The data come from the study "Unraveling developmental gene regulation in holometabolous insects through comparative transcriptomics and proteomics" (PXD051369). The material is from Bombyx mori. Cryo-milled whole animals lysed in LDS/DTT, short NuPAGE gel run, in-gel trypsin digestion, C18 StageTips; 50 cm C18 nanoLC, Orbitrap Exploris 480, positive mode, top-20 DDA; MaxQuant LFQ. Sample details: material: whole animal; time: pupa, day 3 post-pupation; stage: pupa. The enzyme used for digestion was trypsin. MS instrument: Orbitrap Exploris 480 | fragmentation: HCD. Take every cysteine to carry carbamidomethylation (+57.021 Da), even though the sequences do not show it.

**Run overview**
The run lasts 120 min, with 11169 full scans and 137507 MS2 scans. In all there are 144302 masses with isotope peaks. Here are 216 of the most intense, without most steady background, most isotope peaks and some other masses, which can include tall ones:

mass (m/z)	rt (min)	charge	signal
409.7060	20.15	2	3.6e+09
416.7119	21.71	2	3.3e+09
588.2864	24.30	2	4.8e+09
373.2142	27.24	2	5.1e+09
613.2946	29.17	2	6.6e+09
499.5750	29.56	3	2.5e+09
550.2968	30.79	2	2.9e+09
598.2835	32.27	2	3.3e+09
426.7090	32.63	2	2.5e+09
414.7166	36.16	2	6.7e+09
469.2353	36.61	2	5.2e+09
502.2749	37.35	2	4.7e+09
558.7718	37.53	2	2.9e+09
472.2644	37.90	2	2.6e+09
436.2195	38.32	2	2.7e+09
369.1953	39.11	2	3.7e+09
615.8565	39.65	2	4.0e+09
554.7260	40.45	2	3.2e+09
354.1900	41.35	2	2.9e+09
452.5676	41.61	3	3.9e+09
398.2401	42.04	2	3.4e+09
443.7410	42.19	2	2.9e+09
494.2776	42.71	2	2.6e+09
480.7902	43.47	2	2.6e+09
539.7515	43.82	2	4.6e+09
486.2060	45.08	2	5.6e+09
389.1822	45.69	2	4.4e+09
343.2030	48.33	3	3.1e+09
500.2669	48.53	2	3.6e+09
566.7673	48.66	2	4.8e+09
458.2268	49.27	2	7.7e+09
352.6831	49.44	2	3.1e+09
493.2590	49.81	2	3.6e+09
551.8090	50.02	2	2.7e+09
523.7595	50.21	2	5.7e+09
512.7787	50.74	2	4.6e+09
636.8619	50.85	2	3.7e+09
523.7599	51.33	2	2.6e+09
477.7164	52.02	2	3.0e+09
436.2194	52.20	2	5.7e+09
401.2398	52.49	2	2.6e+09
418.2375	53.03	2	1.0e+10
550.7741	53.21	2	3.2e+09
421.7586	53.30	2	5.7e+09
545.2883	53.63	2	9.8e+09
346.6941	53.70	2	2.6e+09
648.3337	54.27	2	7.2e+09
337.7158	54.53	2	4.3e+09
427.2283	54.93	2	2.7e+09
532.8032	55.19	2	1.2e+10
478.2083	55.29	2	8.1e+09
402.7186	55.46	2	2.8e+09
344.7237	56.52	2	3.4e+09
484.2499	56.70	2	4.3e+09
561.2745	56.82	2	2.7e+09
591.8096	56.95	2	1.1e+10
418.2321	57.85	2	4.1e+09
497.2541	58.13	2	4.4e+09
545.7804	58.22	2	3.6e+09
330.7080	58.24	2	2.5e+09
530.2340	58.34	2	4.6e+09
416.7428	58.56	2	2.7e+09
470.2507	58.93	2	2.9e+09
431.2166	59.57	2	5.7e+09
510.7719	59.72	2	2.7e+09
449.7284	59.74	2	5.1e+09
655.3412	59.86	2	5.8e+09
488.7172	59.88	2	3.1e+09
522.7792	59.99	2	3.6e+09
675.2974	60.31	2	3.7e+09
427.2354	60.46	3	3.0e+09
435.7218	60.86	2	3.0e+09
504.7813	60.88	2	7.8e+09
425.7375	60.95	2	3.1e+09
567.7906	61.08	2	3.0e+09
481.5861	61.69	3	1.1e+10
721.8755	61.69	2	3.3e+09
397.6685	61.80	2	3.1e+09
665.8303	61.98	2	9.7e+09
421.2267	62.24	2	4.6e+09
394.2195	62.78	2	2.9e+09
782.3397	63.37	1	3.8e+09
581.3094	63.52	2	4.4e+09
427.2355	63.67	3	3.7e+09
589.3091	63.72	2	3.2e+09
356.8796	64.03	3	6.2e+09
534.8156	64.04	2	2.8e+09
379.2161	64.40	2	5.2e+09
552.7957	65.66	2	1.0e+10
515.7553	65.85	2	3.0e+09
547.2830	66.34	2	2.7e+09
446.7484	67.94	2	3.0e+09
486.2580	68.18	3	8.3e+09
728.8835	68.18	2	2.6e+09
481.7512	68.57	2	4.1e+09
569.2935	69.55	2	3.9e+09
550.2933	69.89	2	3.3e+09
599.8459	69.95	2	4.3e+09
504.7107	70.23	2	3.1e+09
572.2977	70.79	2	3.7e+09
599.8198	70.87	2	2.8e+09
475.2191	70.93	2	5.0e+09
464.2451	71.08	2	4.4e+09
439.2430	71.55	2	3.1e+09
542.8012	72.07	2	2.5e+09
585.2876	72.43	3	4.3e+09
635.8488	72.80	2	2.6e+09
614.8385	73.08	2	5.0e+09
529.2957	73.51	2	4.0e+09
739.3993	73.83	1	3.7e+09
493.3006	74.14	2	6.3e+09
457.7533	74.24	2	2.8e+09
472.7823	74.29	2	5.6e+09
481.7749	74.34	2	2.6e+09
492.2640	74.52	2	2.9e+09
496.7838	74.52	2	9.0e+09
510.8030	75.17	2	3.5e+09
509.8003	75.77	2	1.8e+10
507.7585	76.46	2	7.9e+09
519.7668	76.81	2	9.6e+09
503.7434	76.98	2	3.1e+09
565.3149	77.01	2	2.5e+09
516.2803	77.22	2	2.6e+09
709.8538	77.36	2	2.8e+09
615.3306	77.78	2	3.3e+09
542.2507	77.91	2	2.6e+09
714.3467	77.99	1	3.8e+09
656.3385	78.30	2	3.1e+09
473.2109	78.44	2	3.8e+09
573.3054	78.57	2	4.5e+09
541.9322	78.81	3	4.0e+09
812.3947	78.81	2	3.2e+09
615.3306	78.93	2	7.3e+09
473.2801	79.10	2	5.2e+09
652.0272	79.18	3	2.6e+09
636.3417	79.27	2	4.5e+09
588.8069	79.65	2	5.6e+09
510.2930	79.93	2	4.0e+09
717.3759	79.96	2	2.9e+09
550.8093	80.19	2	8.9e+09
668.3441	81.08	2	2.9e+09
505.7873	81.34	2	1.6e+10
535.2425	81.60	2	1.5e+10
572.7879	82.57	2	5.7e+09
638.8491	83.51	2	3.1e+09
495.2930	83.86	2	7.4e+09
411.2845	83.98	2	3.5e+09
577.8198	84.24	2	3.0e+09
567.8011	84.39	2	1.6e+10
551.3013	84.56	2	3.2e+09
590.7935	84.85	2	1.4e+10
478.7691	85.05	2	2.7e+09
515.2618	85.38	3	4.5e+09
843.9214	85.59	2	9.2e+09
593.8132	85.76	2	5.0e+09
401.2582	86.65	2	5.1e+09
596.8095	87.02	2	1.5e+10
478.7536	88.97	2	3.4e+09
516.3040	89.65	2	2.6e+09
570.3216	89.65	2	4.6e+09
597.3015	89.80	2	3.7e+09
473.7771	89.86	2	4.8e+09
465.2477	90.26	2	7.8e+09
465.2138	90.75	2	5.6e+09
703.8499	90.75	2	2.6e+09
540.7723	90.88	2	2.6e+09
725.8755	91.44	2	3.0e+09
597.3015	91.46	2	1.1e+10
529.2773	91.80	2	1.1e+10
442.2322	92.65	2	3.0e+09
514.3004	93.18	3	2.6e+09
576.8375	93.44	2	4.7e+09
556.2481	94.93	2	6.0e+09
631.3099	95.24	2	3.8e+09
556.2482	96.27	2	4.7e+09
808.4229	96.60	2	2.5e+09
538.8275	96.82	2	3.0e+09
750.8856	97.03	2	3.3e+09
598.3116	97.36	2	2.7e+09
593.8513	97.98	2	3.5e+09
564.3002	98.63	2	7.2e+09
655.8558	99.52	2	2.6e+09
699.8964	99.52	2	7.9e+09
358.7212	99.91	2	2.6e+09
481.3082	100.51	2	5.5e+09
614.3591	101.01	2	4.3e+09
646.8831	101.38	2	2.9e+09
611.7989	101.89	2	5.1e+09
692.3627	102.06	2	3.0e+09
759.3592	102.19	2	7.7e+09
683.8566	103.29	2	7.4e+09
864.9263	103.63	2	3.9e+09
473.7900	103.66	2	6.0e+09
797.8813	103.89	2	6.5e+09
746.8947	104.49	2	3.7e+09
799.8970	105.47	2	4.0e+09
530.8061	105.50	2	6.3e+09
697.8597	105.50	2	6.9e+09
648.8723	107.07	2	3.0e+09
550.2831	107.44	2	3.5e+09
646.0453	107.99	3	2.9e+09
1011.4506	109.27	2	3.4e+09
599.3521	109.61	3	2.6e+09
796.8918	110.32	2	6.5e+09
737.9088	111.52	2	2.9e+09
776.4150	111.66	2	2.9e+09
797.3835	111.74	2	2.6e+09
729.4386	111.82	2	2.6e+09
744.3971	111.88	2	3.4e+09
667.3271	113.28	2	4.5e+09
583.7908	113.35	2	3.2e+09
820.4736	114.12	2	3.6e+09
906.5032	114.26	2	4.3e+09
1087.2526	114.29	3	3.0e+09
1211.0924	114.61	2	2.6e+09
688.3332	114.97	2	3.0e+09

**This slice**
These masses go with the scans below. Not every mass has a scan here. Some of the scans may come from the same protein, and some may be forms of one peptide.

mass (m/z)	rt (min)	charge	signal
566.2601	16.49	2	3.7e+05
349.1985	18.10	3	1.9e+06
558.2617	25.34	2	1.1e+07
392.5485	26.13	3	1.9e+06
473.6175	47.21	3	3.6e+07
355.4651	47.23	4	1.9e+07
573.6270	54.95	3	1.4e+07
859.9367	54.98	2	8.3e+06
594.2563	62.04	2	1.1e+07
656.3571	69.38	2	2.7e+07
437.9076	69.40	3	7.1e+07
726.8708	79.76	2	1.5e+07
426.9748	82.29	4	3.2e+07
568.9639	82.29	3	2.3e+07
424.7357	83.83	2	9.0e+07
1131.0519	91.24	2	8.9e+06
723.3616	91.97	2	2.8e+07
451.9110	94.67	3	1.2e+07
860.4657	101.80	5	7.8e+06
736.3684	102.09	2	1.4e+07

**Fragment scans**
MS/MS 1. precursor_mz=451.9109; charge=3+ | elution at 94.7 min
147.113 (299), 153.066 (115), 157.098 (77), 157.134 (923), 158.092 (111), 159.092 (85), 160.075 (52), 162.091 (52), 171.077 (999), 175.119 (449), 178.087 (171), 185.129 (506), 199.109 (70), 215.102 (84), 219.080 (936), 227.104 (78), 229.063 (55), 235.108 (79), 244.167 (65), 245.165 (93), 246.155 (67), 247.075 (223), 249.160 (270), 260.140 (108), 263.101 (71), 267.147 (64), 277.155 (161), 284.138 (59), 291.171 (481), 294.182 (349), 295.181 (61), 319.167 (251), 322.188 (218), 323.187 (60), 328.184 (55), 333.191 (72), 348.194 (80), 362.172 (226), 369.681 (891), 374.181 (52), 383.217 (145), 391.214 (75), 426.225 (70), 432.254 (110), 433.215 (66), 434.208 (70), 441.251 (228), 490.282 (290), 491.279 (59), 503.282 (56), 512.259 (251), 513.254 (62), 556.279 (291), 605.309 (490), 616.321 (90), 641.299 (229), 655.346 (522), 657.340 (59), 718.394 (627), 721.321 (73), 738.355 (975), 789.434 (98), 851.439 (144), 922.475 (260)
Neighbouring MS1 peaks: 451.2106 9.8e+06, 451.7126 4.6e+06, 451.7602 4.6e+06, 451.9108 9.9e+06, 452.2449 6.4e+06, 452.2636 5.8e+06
Call: (+42.01)-IYIALPEEHAR (80%)
Protein: Vacuolar protein sorting-associated protein 4 (VPS4, D0FH76), if the peptide is right
Interpreted peaks:
y6 738.355
y6²⁺ 369.681
a2 291.171
y1 175.119
y8 922.475
b2 319.167
y4 512.259
y5 641.299
y3 383.217
y7 851.439
y1-NH3 158.092
b3 432.254
internal YIA 348.194
y6-NH3 721.321
y7²⁺ 426.225
y2 246.155
b4 503.282

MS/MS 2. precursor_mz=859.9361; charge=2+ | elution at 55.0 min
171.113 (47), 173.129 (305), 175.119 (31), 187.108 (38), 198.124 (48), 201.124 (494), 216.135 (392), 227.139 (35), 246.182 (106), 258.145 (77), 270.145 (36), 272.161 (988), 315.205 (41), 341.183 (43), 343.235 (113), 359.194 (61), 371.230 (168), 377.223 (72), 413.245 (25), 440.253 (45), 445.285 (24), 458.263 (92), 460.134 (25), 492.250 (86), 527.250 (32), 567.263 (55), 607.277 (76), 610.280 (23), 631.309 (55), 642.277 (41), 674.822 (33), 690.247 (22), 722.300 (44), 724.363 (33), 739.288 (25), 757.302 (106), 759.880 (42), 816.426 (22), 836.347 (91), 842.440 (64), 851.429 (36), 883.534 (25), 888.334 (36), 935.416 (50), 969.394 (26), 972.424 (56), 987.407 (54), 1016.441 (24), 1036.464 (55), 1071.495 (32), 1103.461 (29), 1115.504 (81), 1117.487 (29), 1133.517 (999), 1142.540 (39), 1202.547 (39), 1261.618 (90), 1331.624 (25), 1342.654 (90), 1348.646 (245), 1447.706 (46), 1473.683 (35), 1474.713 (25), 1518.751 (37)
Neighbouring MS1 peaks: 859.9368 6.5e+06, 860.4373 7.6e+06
Call: SLAVSKPTVNDDDMVK (99%)
Protein: Vacuolar protein sorting-associated protein 4 (VPS4, D0FH76)
Interpreted peaks:
y10 1133.517
b3 272.161
b2 201.124
internal SK 216.135
a2 173.129
y12 1348.646
b4 371.230
a4 343.235
y2 246.182
b5 458.263
y7 836.347
y11 1261.618
b13 1342.654
y4 492.250
y10-H2O 1115.504
internal AVS 258.145
y5 607.277
y3 377.223
y10²⁺ 567.263
y9 1036.464
y11²⁺ 631.309
y8 935.416
internal SK-H2O 198.124
internal AV 171.113
y13 1447.706
b5-H2O 440.253
y6 722.300
y14²⁺ 759.880
internal VSK 315.205
internal PTVNDD 642.277
internal VS 187.108
y14 1518.751
parent-NH3²⁺ 851.429
b14 1473.683
y13²⁺ 724.363
y12²⁺ 674.822
internal PTVND 527.250
b9 883.534
internal NDDD 460.134
y12-NH3 1331.624
y15²⁺ 816.426

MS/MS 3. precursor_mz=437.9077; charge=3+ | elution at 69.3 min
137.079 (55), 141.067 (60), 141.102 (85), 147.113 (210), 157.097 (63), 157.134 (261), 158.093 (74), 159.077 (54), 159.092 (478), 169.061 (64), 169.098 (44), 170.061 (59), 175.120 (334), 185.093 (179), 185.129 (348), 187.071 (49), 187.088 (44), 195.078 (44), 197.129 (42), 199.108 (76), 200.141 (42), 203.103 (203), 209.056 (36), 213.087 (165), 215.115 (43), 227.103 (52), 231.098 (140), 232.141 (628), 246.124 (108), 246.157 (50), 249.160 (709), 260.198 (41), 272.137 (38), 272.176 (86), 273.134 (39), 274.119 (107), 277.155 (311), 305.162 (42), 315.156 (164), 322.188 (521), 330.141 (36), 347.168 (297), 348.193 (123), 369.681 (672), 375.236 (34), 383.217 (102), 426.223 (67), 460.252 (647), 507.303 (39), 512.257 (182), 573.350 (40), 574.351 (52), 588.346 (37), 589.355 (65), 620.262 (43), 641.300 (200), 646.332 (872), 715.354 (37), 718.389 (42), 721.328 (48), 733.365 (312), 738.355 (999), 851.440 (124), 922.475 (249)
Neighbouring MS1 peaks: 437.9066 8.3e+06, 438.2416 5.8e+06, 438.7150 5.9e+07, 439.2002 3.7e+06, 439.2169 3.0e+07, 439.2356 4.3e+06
Call: IYIALPEEHAR (99%)
Protein: Vacuolar protein sorting-associated protein 4 (VPS4, D0FH76)
Interpreted peaks:
y6 738.355
a2 249.160
y6²⁺ 369.681
y1 175.120
b2 277.155
y8 922.475
y5 641.300
y4 512.257
y7 851.440
internal YIA 348.193
y3 383.217
y1-NH3 158.093
y7²⁺ 426.223
y2 246.157
y6-NH3 721.328

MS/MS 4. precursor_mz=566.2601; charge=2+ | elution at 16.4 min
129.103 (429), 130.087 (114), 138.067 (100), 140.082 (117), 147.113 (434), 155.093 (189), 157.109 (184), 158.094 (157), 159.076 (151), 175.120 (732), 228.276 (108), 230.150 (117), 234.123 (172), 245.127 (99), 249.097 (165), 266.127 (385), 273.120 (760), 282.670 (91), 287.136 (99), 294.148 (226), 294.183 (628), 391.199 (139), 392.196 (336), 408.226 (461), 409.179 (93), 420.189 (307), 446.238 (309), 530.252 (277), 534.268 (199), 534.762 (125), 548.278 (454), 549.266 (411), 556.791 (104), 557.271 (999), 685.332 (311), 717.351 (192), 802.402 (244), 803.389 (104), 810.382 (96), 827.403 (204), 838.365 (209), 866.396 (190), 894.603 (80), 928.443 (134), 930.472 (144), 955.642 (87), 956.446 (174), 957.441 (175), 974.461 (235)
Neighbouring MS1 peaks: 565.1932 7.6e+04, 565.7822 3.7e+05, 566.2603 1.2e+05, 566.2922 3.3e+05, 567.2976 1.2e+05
Call: HQLSEQDM(+15.99)K (90%)
Protein: Vacuolar protein sorting-associated protein 4 (VPS4, D0FH76)
Interpreted peaks:
y1 147.113
y1-H2O 129.103
b2 266.127
y2 294.148
b7 838.365
y7 866.396
b2-NH3 249.097
y2-CH4SO 230.150
y1-NH3 130.087
a7 810.382
y3 409.179
Another precursor seems to contribute: RQEAAEAAER, charge 2, m/z 565.78; its peaks: y1 175.120, y4 446.238, b6 685.332, y7 717.351, b8 827.403, b9 956.446, y9 974.461

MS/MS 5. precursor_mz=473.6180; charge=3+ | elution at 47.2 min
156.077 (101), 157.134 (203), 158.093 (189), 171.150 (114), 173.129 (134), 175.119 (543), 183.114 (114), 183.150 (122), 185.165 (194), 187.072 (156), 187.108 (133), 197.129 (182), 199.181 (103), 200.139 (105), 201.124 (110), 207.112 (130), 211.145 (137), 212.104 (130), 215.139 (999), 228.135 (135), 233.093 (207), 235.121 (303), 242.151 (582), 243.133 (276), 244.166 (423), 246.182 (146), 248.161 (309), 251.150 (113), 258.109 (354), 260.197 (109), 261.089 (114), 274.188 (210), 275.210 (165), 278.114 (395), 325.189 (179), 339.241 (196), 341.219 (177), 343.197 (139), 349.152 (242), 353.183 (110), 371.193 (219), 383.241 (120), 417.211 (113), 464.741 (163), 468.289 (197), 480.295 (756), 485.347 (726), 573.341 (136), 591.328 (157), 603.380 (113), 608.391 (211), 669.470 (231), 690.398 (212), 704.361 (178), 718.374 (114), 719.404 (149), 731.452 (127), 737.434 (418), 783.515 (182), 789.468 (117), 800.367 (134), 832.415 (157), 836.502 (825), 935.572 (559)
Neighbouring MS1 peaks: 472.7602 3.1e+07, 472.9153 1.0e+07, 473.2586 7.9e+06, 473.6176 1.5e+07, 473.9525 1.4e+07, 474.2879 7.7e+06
Call: LEGAIVVEKPHVK (99%)
Protein: Vacuolar protein sorting-associated protein 4 (VPS4, D0FH76)
Interpreted peaks:
a2 215.139
y7 836.502
y4 480.295
internal GAI 242.151
y8 935.572
y6 737.434
internal EGA 258.109
b2 243.133
b4 371.193
y5 608.391
y8²⁺ 468.289
internal GAIV 341.219
y2 246.182
a4 343.197
y3 383.241
b4-H2O 353.183

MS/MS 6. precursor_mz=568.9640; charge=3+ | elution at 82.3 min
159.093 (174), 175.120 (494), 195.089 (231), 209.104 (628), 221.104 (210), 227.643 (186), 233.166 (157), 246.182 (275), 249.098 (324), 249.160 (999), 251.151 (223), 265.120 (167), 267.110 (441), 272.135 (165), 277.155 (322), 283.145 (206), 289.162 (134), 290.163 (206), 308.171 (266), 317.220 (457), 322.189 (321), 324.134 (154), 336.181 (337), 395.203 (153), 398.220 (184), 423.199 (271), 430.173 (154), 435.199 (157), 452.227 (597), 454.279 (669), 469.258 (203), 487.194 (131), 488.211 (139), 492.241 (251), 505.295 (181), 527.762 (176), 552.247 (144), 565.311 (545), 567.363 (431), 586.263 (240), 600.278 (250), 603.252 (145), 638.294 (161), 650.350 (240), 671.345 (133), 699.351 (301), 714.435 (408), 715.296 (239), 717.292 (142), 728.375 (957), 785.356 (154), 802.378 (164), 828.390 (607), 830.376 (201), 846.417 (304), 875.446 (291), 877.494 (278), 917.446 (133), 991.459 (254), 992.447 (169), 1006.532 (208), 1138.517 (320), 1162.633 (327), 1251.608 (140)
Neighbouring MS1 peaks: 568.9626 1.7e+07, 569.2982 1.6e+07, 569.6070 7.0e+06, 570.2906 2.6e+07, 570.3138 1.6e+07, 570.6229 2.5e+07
Call: LYEHGVEYFLHAVK (99%)
Protein: Vacuolar protein sorting-associated protein 4 (VPS4, D0FH76)
Interpreted peaks:
a2 249.160
y4 454.279
b7 828.390
y3 317.220
y5 567.363
y6 714.435
y10 1162.633
b2 277.155
internal LHA 322.189
b9 1138.517
b6 699.351
y7 877.494
y2 246.182
internal EHGV 423.199
internal HAV 308.171
b8 991.459
b5 600.278
y11²⁺ 650.350
y8 1006.532
internal FLHA 469.258
y4²⁺ 227.643
internal FLH 398.220
b4²⁺ 272.135
internal YEH 430.173
internal EHG 324.134
b10 1251.608
internal YEHG 487.194

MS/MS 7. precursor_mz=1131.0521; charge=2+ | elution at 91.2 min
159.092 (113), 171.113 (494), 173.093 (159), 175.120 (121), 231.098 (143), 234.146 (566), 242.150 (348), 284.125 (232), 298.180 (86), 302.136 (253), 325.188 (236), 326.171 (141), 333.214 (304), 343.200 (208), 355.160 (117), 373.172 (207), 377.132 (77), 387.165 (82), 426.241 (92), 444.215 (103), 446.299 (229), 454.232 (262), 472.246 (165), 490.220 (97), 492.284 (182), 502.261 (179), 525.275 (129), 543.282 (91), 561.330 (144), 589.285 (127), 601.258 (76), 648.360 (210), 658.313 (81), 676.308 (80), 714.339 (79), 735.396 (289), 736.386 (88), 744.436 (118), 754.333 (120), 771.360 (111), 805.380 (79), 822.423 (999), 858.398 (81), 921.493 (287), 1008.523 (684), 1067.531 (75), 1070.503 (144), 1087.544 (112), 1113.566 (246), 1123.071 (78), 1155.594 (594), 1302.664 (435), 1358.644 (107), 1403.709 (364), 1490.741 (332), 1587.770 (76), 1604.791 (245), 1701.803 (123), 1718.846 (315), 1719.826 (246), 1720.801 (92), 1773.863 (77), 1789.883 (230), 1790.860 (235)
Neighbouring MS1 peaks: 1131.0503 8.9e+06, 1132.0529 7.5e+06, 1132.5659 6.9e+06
Call: AVATEANNSTFFSVSSSDLVSK (99%)
Protein: Vacuolar protein sorting-associated protein 4 (VPS4, D0FH76)
Interpreted peaks:
y8 822.423
y10 1008.523
y11 1155.594
y2 234.146
b2 171.113
y12 1302.664
y13 1403.709
b3 242.150
y14 1490.741
y16 1718.846
y3 333.214
y7 735.396
y9 921.493
b5-H2O 454.232
internal ATE 302.136
y15 1604.791
b4-H2O 325.188
internal ATE-H2O 284.125
y17 1789.883
y4 446.299
y6 648.360
b4 343.200
internal ATEA 373.172
b5 472.246
internal AT 173.093
y5 561.330
internal TE 231.098
b6-H2O 525.275
y16-NH3 1701.803
b8-NH3 754.333
b8 771.360
b6 543.282
internal ANNS 387.165
b9 858.398
internal SSSD 377.132
y15-NH3 1587.770

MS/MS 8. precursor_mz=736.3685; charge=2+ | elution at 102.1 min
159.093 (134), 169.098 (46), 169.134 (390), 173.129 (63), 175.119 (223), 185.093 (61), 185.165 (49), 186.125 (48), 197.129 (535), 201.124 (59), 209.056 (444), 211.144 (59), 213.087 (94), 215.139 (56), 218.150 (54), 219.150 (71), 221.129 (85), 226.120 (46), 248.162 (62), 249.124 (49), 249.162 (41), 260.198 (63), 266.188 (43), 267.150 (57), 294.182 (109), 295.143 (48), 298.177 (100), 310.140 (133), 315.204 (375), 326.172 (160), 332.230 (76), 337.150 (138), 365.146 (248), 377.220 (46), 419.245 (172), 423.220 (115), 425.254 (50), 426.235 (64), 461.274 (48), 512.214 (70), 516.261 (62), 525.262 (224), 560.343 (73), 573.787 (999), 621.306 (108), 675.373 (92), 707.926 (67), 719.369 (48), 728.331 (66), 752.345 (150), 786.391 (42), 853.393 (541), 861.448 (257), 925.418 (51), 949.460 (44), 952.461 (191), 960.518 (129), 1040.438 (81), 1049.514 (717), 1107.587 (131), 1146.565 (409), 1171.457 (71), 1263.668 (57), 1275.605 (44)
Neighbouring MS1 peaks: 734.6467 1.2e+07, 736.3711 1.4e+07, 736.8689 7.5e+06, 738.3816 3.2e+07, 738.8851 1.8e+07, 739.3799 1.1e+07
Call: (+26.02)-LGEPPVTMSDMLR (85%)
Protein: Vacuolar protein sorting-associated protein 4 (VPS4, D0FH76)
Interpreted peaks:
y10²⁺ 573.787
y9 1049.514
y7 853.393
b2 197.129
y10 1146.565
a2 169.134
y9²⁺ 525.262
y1 175.119
y8 952.461
y3 419.245
b3 326.172
y6 752.345
internal PPV 294.182
y5 621.306
a3 298.177
internal VT-CO 173.129
y4-H2O 516.261
internal VT 201.124
y11 1275.605

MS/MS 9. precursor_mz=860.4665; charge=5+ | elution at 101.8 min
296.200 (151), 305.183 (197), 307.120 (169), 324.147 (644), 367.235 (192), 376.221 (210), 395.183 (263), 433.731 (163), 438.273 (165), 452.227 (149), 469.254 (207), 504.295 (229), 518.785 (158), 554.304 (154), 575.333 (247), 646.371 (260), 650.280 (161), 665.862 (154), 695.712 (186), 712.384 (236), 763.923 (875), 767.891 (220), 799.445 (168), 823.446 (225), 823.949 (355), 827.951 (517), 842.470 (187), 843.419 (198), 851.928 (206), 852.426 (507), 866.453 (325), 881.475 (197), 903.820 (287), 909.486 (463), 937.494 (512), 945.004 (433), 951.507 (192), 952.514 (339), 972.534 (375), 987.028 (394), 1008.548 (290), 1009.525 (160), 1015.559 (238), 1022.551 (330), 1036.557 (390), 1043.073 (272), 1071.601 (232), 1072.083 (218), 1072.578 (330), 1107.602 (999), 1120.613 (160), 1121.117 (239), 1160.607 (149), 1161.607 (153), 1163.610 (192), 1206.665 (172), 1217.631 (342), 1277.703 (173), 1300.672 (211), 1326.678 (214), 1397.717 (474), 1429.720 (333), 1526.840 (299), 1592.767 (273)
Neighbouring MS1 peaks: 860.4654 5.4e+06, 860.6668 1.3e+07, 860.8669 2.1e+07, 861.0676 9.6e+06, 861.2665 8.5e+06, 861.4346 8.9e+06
Call: no reliable match

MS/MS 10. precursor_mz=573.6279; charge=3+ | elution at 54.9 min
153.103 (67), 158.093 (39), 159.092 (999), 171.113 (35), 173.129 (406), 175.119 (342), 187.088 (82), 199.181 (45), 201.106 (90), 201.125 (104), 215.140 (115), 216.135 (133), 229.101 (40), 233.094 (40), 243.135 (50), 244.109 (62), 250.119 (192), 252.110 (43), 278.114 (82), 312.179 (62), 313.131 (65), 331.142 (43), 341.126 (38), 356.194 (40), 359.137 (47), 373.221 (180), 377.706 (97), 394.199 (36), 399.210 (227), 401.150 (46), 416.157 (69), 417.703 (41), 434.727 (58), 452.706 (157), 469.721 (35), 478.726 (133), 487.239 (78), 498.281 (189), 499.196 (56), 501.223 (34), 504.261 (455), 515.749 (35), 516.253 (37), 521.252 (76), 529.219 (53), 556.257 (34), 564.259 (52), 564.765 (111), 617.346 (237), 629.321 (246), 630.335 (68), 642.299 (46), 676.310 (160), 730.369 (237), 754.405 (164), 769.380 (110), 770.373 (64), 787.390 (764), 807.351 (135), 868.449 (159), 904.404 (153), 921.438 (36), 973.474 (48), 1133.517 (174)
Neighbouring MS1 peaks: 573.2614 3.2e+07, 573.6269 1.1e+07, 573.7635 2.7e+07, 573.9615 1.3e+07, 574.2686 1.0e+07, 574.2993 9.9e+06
Call: SLAVSKPTVNDDDMVK (60%)
Protein: Vacuolar protein sorting-associated protein 4 (VPS4, D0FH76), if the peptide is right
Interpreted peaks:
a2 173.129
y10 1133.517
b2 201.125

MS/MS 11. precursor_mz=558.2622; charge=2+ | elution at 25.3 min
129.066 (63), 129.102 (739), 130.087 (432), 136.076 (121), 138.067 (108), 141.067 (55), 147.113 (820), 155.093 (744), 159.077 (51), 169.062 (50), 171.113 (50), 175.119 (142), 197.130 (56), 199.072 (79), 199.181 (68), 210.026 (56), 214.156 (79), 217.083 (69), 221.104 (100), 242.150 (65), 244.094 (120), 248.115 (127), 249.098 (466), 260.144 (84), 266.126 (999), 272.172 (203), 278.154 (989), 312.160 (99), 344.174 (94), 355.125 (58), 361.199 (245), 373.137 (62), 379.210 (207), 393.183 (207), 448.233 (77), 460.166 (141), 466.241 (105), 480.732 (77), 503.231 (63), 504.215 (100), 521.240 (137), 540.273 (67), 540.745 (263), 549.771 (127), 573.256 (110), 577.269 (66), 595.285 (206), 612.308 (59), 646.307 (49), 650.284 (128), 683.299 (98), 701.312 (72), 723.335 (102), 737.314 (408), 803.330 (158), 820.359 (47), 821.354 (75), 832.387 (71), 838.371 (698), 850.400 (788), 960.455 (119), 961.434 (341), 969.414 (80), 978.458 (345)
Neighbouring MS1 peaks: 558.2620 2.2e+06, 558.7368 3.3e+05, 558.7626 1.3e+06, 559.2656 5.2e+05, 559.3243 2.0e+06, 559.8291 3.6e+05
Against scan 4, the neutral mass is about 16.00 Da lighter. Recurring here: that scan's b2, b7 and y1. Shifted by that mass: scan 4's y2 to 278.154, y3 to 393.183, y7 to 850.400.
Call: HQLSEQDMK (99%)
Protein: Vacuolar protein sorting-associated protein 4 (VPS4, D0FH76)
Interpreted peaks:
b2 266.126
y2 278.154
y1 147.113
y7 850.400
y1-H2O 129.102
b7 838.371
b2-NH3 249.098
y1-NH3 130.087
y6 737.314
y8 978.458
y8-NH3 961.434
b3-H2O 361.199
b3 379.210
y3 393.183
b5 595.285
internal SEQD 460.166
y4 521.240
y5 650.284
b2-H2O 248.115
internal QD 244.094
y8-H2O 960.455
b4 466.241
y4-NH3 504.215
y2-H2O 260.144
b8 969.414
internal SE-H2O 199.072
internal QL-CO 214.156
b4-H2O 448.233
y8-H2O²⁺ 480.732
y7-H2O 832.387
internal SE 217.083
b5-H2O 577.269
internal QL 242.150
y4-H2O 503.231
internal EQD 373.137
internal EQD-H2O 355.125
b7-H2O 820.359

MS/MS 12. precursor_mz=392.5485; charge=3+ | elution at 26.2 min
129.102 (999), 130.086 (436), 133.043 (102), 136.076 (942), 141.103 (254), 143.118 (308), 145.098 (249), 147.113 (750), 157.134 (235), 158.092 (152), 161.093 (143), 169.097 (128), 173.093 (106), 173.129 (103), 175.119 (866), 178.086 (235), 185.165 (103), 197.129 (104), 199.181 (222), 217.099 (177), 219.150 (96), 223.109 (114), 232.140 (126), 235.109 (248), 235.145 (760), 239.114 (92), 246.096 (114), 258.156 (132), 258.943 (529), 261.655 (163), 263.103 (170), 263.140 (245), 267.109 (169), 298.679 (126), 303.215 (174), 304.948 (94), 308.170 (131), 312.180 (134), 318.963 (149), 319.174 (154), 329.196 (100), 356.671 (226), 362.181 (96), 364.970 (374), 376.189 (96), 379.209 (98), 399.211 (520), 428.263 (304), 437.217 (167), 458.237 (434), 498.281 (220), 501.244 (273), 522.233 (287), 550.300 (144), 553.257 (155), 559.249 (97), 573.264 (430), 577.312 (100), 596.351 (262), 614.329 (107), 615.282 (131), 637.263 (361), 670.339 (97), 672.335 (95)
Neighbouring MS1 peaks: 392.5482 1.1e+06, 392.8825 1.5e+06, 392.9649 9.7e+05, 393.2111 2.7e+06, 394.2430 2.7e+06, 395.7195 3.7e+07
Call: AVHELQVSHR (99%)
Protein: Tetratricopeptide repeat protein 21A/21B fourth ARM domain-containing protein (A0A8R2R9N9)
Interpreted peaks:
y1 175.119
y3 399.211
a2 143.118
y4 498.281
b4 437.217
y1-NH3 158.092
b5 550.300
y2 312.180
b3 308.170

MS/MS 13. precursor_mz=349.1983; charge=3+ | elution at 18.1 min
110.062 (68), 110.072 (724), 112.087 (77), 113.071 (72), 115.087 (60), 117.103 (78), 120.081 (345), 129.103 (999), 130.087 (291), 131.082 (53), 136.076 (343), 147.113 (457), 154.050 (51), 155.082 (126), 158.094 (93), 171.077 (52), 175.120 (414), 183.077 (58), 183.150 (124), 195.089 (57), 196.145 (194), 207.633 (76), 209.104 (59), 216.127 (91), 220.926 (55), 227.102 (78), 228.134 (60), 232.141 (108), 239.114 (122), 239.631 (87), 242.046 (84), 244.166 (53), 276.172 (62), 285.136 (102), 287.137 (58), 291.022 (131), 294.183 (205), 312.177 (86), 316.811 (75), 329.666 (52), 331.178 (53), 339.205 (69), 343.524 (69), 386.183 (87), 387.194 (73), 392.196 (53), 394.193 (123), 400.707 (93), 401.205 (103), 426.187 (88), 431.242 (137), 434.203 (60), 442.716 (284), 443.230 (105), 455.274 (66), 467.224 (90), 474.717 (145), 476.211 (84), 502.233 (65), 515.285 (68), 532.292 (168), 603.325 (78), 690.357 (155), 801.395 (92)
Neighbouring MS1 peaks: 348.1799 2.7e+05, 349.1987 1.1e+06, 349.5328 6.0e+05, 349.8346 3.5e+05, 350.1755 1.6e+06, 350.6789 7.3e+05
Call: KVQSATHFK (99%)
Protein: Vacuolar protein sorting-associated protein 4 (VPS4, D0FH76)
Interpreted peaks:
y1-H2O 129.103
imm(H) 110.072
y1 147.113
imm(F) 120.081
y1-NH3 130.087
y2 294.183
y4 532.292
y6 690.357
y3 431.242
y7-NH3²⁺ 401.205
y7-H2O²⁺ 400.707
y7-NH3 801.395
y3²⁺ 216.127
internal THF 386.183
y5 603.325
parent-NH3³⁺ 343.524
b3-NH3 339.205
y2-H2O 276.172
internal QSA 287.137

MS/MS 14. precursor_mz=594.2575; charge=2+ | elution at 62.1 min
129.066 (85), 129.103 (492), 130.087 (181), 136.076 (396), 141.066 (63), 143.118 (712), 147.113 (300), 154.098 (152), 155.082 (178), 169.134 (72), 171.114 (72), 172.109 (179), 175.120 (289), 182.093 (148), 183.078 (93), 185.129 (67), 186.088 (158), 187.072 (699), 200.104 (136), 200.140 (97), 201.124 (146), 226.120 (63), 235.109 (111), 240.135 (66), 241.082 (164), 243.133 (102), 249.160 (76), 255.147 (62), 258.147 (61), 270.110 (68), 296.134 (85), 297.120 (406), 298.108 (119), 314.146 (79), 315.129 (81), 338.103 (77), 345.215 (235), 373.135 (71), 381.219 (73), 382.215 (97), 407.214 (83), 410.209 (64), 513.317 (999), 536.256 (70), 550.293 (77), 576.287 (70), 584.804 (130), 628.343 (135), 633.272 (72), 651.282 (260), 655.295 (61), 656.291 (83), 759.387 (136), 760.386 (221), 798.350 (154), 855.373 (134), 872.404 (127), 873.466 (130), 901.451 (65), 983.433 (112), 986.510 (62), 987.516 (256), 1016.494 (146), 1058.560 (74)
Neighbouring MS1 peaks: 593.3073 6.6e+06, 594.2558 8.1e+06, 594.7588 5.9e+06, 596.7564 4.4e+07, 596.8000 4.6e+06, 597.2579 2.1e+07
Call: KFMEDFGQEG (99%)
Protein: Vacuolar protein sorting-associated protein 4 (VPS4, D0FH76)
Interpreted peaks:
y2-H2O 187.072
b5 651.282
b6 798.350
b7 855.373
b8 983.433
b3 407.214
y3-H2O 315.129
b5-H2O 633.272
y4-NH3 373.135
b4 536.256
Another precursor seems to contribute: QANLMDPQLR, charge 2, m/z 593.31; its peaks: y1 175.120, b2 200.104, b3 314.146, y4 513.317, y5 628.343, y6 759.387, y8 986.510

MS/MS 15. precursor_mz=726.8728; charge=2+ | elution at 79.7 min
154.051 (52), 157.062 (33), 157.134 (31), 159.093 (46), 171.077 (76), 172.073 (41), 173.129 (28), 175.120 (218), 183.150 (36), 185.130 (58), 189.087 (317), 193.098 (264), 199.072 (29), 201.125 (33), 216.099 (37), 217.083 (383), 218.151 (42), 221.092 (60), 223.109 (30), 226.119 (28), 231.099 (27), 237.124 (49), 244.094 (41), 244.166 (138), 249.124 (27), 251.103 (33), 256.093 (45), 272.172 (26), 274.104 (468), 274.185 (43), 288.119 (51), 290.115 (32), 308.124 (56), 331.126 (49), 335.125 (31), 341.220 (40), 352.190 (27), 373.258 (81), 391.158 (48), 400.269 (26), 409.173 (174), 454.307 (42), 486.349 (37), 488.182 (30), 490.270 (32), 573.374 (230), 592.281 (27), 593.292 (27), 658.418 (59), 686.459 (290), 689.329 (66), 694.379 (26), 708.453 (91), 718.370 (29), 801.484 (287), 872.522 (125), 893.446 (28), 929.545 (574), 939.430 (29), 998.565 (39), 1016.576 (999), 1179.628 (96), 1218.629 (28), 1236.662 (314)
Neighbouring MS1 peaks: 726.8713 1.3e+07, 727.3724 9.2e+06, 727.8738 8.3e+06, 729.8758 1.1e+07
Call: SEGYSGADISIVVR (99%)
Protein: Vacuolar protein sorting-associated protein 4 (VPS4, D0FH76)
Interpreted peaks:
y10 1016.576
y9 929.545
b3 274.104
b2 217.083
a2 189.087
y12 1236.662
y6 686.459
y7 801.484
internal GY-CO 193.098
y5 573.374
y1 175.120
y8 872.522
y3 373.258
internal GY 221.092
internal GYS 308.124
internal SGAD 331.126
b3-H2O 256.093
y2 274.185
internal GAD 244.094
y10-H2O 998.565
internal SGA 216.099
internal IS 201.125
internal YS 251.103
internal GYS-H2O 290.115
internal YS-CO 223.109
b2-H2O 199.072
internal IS-CO 173.129

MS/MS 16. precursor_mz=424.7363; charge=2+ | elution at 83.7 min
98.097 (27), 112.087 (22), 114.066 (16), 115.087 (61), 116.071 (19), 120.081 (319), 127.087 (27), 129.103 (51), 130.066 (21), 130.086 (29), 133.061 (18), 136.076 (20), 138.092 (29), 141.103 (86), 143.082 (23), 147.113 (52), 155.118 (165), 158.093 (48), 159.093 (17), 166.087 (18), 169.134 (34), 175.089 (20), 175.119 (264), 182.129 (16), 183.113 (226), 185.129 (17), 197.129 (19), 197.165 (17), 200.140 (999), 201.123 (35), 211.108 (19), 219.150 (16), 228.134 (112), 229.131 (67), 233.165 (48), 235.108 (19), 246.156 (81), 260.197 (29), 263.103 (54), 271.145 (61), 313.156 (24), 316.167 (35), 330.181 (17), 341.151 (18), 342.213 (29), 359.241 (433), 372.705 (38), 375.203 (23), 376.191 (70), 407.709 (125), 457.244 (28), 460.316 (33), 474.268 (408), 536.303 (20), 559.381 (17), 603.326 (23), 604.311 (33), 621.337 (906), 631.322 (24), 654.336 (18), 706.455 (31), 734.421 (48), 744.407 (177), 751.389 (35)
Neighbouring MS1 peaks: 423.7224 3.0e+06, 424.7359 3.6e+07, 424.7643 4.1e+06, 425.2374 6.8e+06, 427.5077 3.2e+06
Call: NLFDLAR (99%)
Protein: Vacuolar protein sorting-associated protein 4 (VPS4, D0FH76)
Interpreted peaks:
a2 200.140
y5 621.337
y3 359.241
y4 474.268
imm(F) 120.081
y1 175.119
b2 228.134
y2 246.156
y2-NH3 229.131
internal FD 263.103
y6 734.421
y1-NH3 158.093
y5-NH3 604.311
y3-NH3 342.213
y4-NH3 457.244
y5-H2O 603.326
b3 375.203
imm(R-NH3) 112.087
b2-NH3 211.108
internal FD-CO 235.108
internal LA 185.129

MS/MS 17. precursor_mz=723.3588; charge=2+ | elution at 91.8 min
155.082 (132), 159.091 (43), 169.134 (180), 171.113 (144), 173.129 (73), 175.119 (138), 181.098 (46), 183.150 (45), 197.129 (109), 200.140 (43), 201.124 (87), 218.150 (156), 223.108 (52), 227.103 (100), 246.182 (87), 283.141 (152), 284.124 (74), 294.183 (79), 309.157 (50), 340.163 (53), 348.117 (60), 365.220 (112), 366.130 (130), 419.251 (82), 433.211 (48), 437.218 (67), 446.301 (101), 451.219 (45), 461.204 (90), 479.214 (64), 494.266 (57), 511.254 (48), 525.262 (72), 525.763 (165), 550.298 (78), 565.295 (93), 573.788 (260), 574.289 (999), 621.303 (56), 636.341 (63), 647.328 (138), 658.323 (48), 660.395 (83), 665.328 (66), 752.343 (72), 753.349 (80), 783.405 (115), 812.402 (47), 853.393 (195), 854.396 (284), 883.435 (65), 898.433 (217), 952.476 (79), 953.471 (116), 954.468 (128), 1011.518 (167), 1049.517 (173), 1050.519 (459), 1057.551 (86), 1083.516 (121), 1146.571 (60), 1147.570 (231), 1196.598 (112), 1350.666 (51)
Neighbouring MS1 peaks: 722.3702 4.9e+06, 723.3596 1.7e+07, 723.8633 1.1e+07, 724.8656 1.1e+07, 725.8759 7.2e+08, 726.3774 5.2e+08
Relative to scan 8, this peptide measures about 26.02 Da lighter. Recurring here: scan 8's y3, y5, y6, y7, y9, y9²⁺, y10 and y10²⁺. Shifted by that mass: scan 8's b2 to 171.113.
Call: LGEPPVTMSDMLR (99%)
Protein: Vacuolar protein sorting-associated protein 4 (VPS4, D0FH76)
Interpreted peaks:
y10²⁺ 573.788
y7 853.393
y9 1049.517
b2 171.113
y1 175.119
y3 419.251
y6 752.343
y9²⁺ 525.262
y10 1146.571
b5 494.266
y5 621.303

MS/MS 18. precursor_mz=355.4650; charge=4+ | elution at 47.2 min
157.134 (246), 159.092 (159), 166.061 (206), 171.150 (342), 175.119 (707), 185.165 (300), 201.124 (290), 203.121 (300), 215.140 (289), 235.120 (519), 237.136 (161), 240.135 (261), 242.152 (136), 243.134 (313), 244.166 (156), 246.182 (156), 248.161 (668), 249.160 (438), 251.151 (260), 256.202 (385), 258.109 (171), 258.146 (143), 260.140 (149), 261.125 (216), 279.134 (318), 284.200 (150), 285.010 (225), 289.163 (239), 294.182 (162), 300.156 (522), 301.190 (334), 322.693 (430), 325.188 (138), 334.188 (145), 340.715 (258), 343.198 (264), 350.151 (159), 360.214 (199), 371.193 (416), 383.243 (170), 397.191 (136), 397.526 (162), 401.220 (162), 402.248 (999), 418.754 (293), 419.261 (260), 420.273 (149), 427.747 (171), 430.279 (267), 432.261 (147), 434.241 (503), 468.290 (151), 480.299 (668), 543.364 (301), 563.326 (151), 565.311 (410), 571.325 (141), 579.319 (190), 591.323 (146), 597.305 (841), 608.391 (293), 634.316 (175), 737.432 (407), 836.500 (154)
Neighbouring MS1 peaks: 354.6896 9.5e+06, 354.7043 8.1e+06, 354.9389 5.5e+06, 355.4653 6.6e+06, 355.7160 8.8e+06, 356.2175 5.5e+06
The same neutral mass as scan 5, at another charge and at about the same time. The peaks in common include scan 5's b4, y2, y3, y4, y5, y6, y7 and y8²⁺.
Call: LEGAIVVEKPHVK (99%)
Protein: Vacuolar protein sorting-associated protein 4 (VPS4, D0FH76)
Interpreted peaks:
y4 480.299
b3 300.156
b4 371.193
y6 737.432
b2 243.134
y7²⁺ 418.754
y5 608.391
a2 215.140
a4 343.198
y6-H2O²⁺ 360.214
internal EGA 258.109
y3 383.243
y2 246.182
y7 836.500
y8²⁺ 468.290
internal AIV 284.200
internal PHV 334.188
internal GAI 242.152

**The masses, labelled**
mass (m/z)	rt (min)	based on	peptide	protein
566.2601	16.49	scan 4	HQLSEQDM(+15.99)K	VPS4
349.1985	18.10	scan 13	KVQSATHFK	VPS4
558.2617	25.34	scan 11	HQLSEQDMK	VPS4
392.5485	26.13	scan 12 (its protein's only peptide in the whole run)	AVHELQVSHR	Tetratricopeptide repeat protein 21A/21B fourth ARM domain-containing protein (A0A8R2R9N9) (rests on one peptide)
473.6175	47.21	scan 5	LEGAIVVEKPHVK	VPS4
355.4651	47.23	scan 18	LEGAIVVEKPHVK	VPS4
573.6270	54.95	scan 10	SLAVSKPTVNDDDMVK (uncertain)	VPS4, if the peptide is right
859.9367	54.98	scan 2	SLAVSKPTVNDDDMVK	VPS4
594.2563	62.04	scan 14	KFMEDFGQEG	VPS4
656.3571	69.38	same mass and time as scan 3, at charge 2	IYIALPEEHAR	VPS4
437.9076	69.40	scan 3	IYIALPEEHAR	VPS4
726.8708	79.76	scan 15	SEGYSGADISIVVR	VPS4
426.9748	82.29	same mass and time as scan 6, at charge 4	LYEHGVEYFLHAVK	VPS4
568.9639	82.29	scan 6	LYEHGVEYFLHAVK	VPS4
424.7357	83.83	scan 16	NLFDLAR	VPS4
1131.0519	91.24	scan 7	AVATEANNSTFFSVSSSDLVSK	VPS4
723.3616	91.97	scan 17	LGEPPVTMSDMLR	VPS4
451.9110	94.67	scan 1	(+42.01)-IYIALPEEHAR (uncertain)	VPS4, if the peptide is right
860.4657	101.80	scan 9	unknown	-
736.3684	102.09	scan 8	(+26.02)-LGEPPVTMSDMLR	VPS4

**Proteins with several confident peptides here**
- Scans 2, 3, 4, 5, 6, 7, 8, 11, 13, 14, 15, 16, 17 and 18: 11 peptides of Vacuolar protein sorting-associated protein 4 (VPS4, D0FH76). These scans cover residues 32-45, 114-126, 180-201, 212-218, 290-300, 313-321, 327-340, 349-357, 398-426 and 429-438 of its 438 residues. Scans 1 and 10 may belong here too.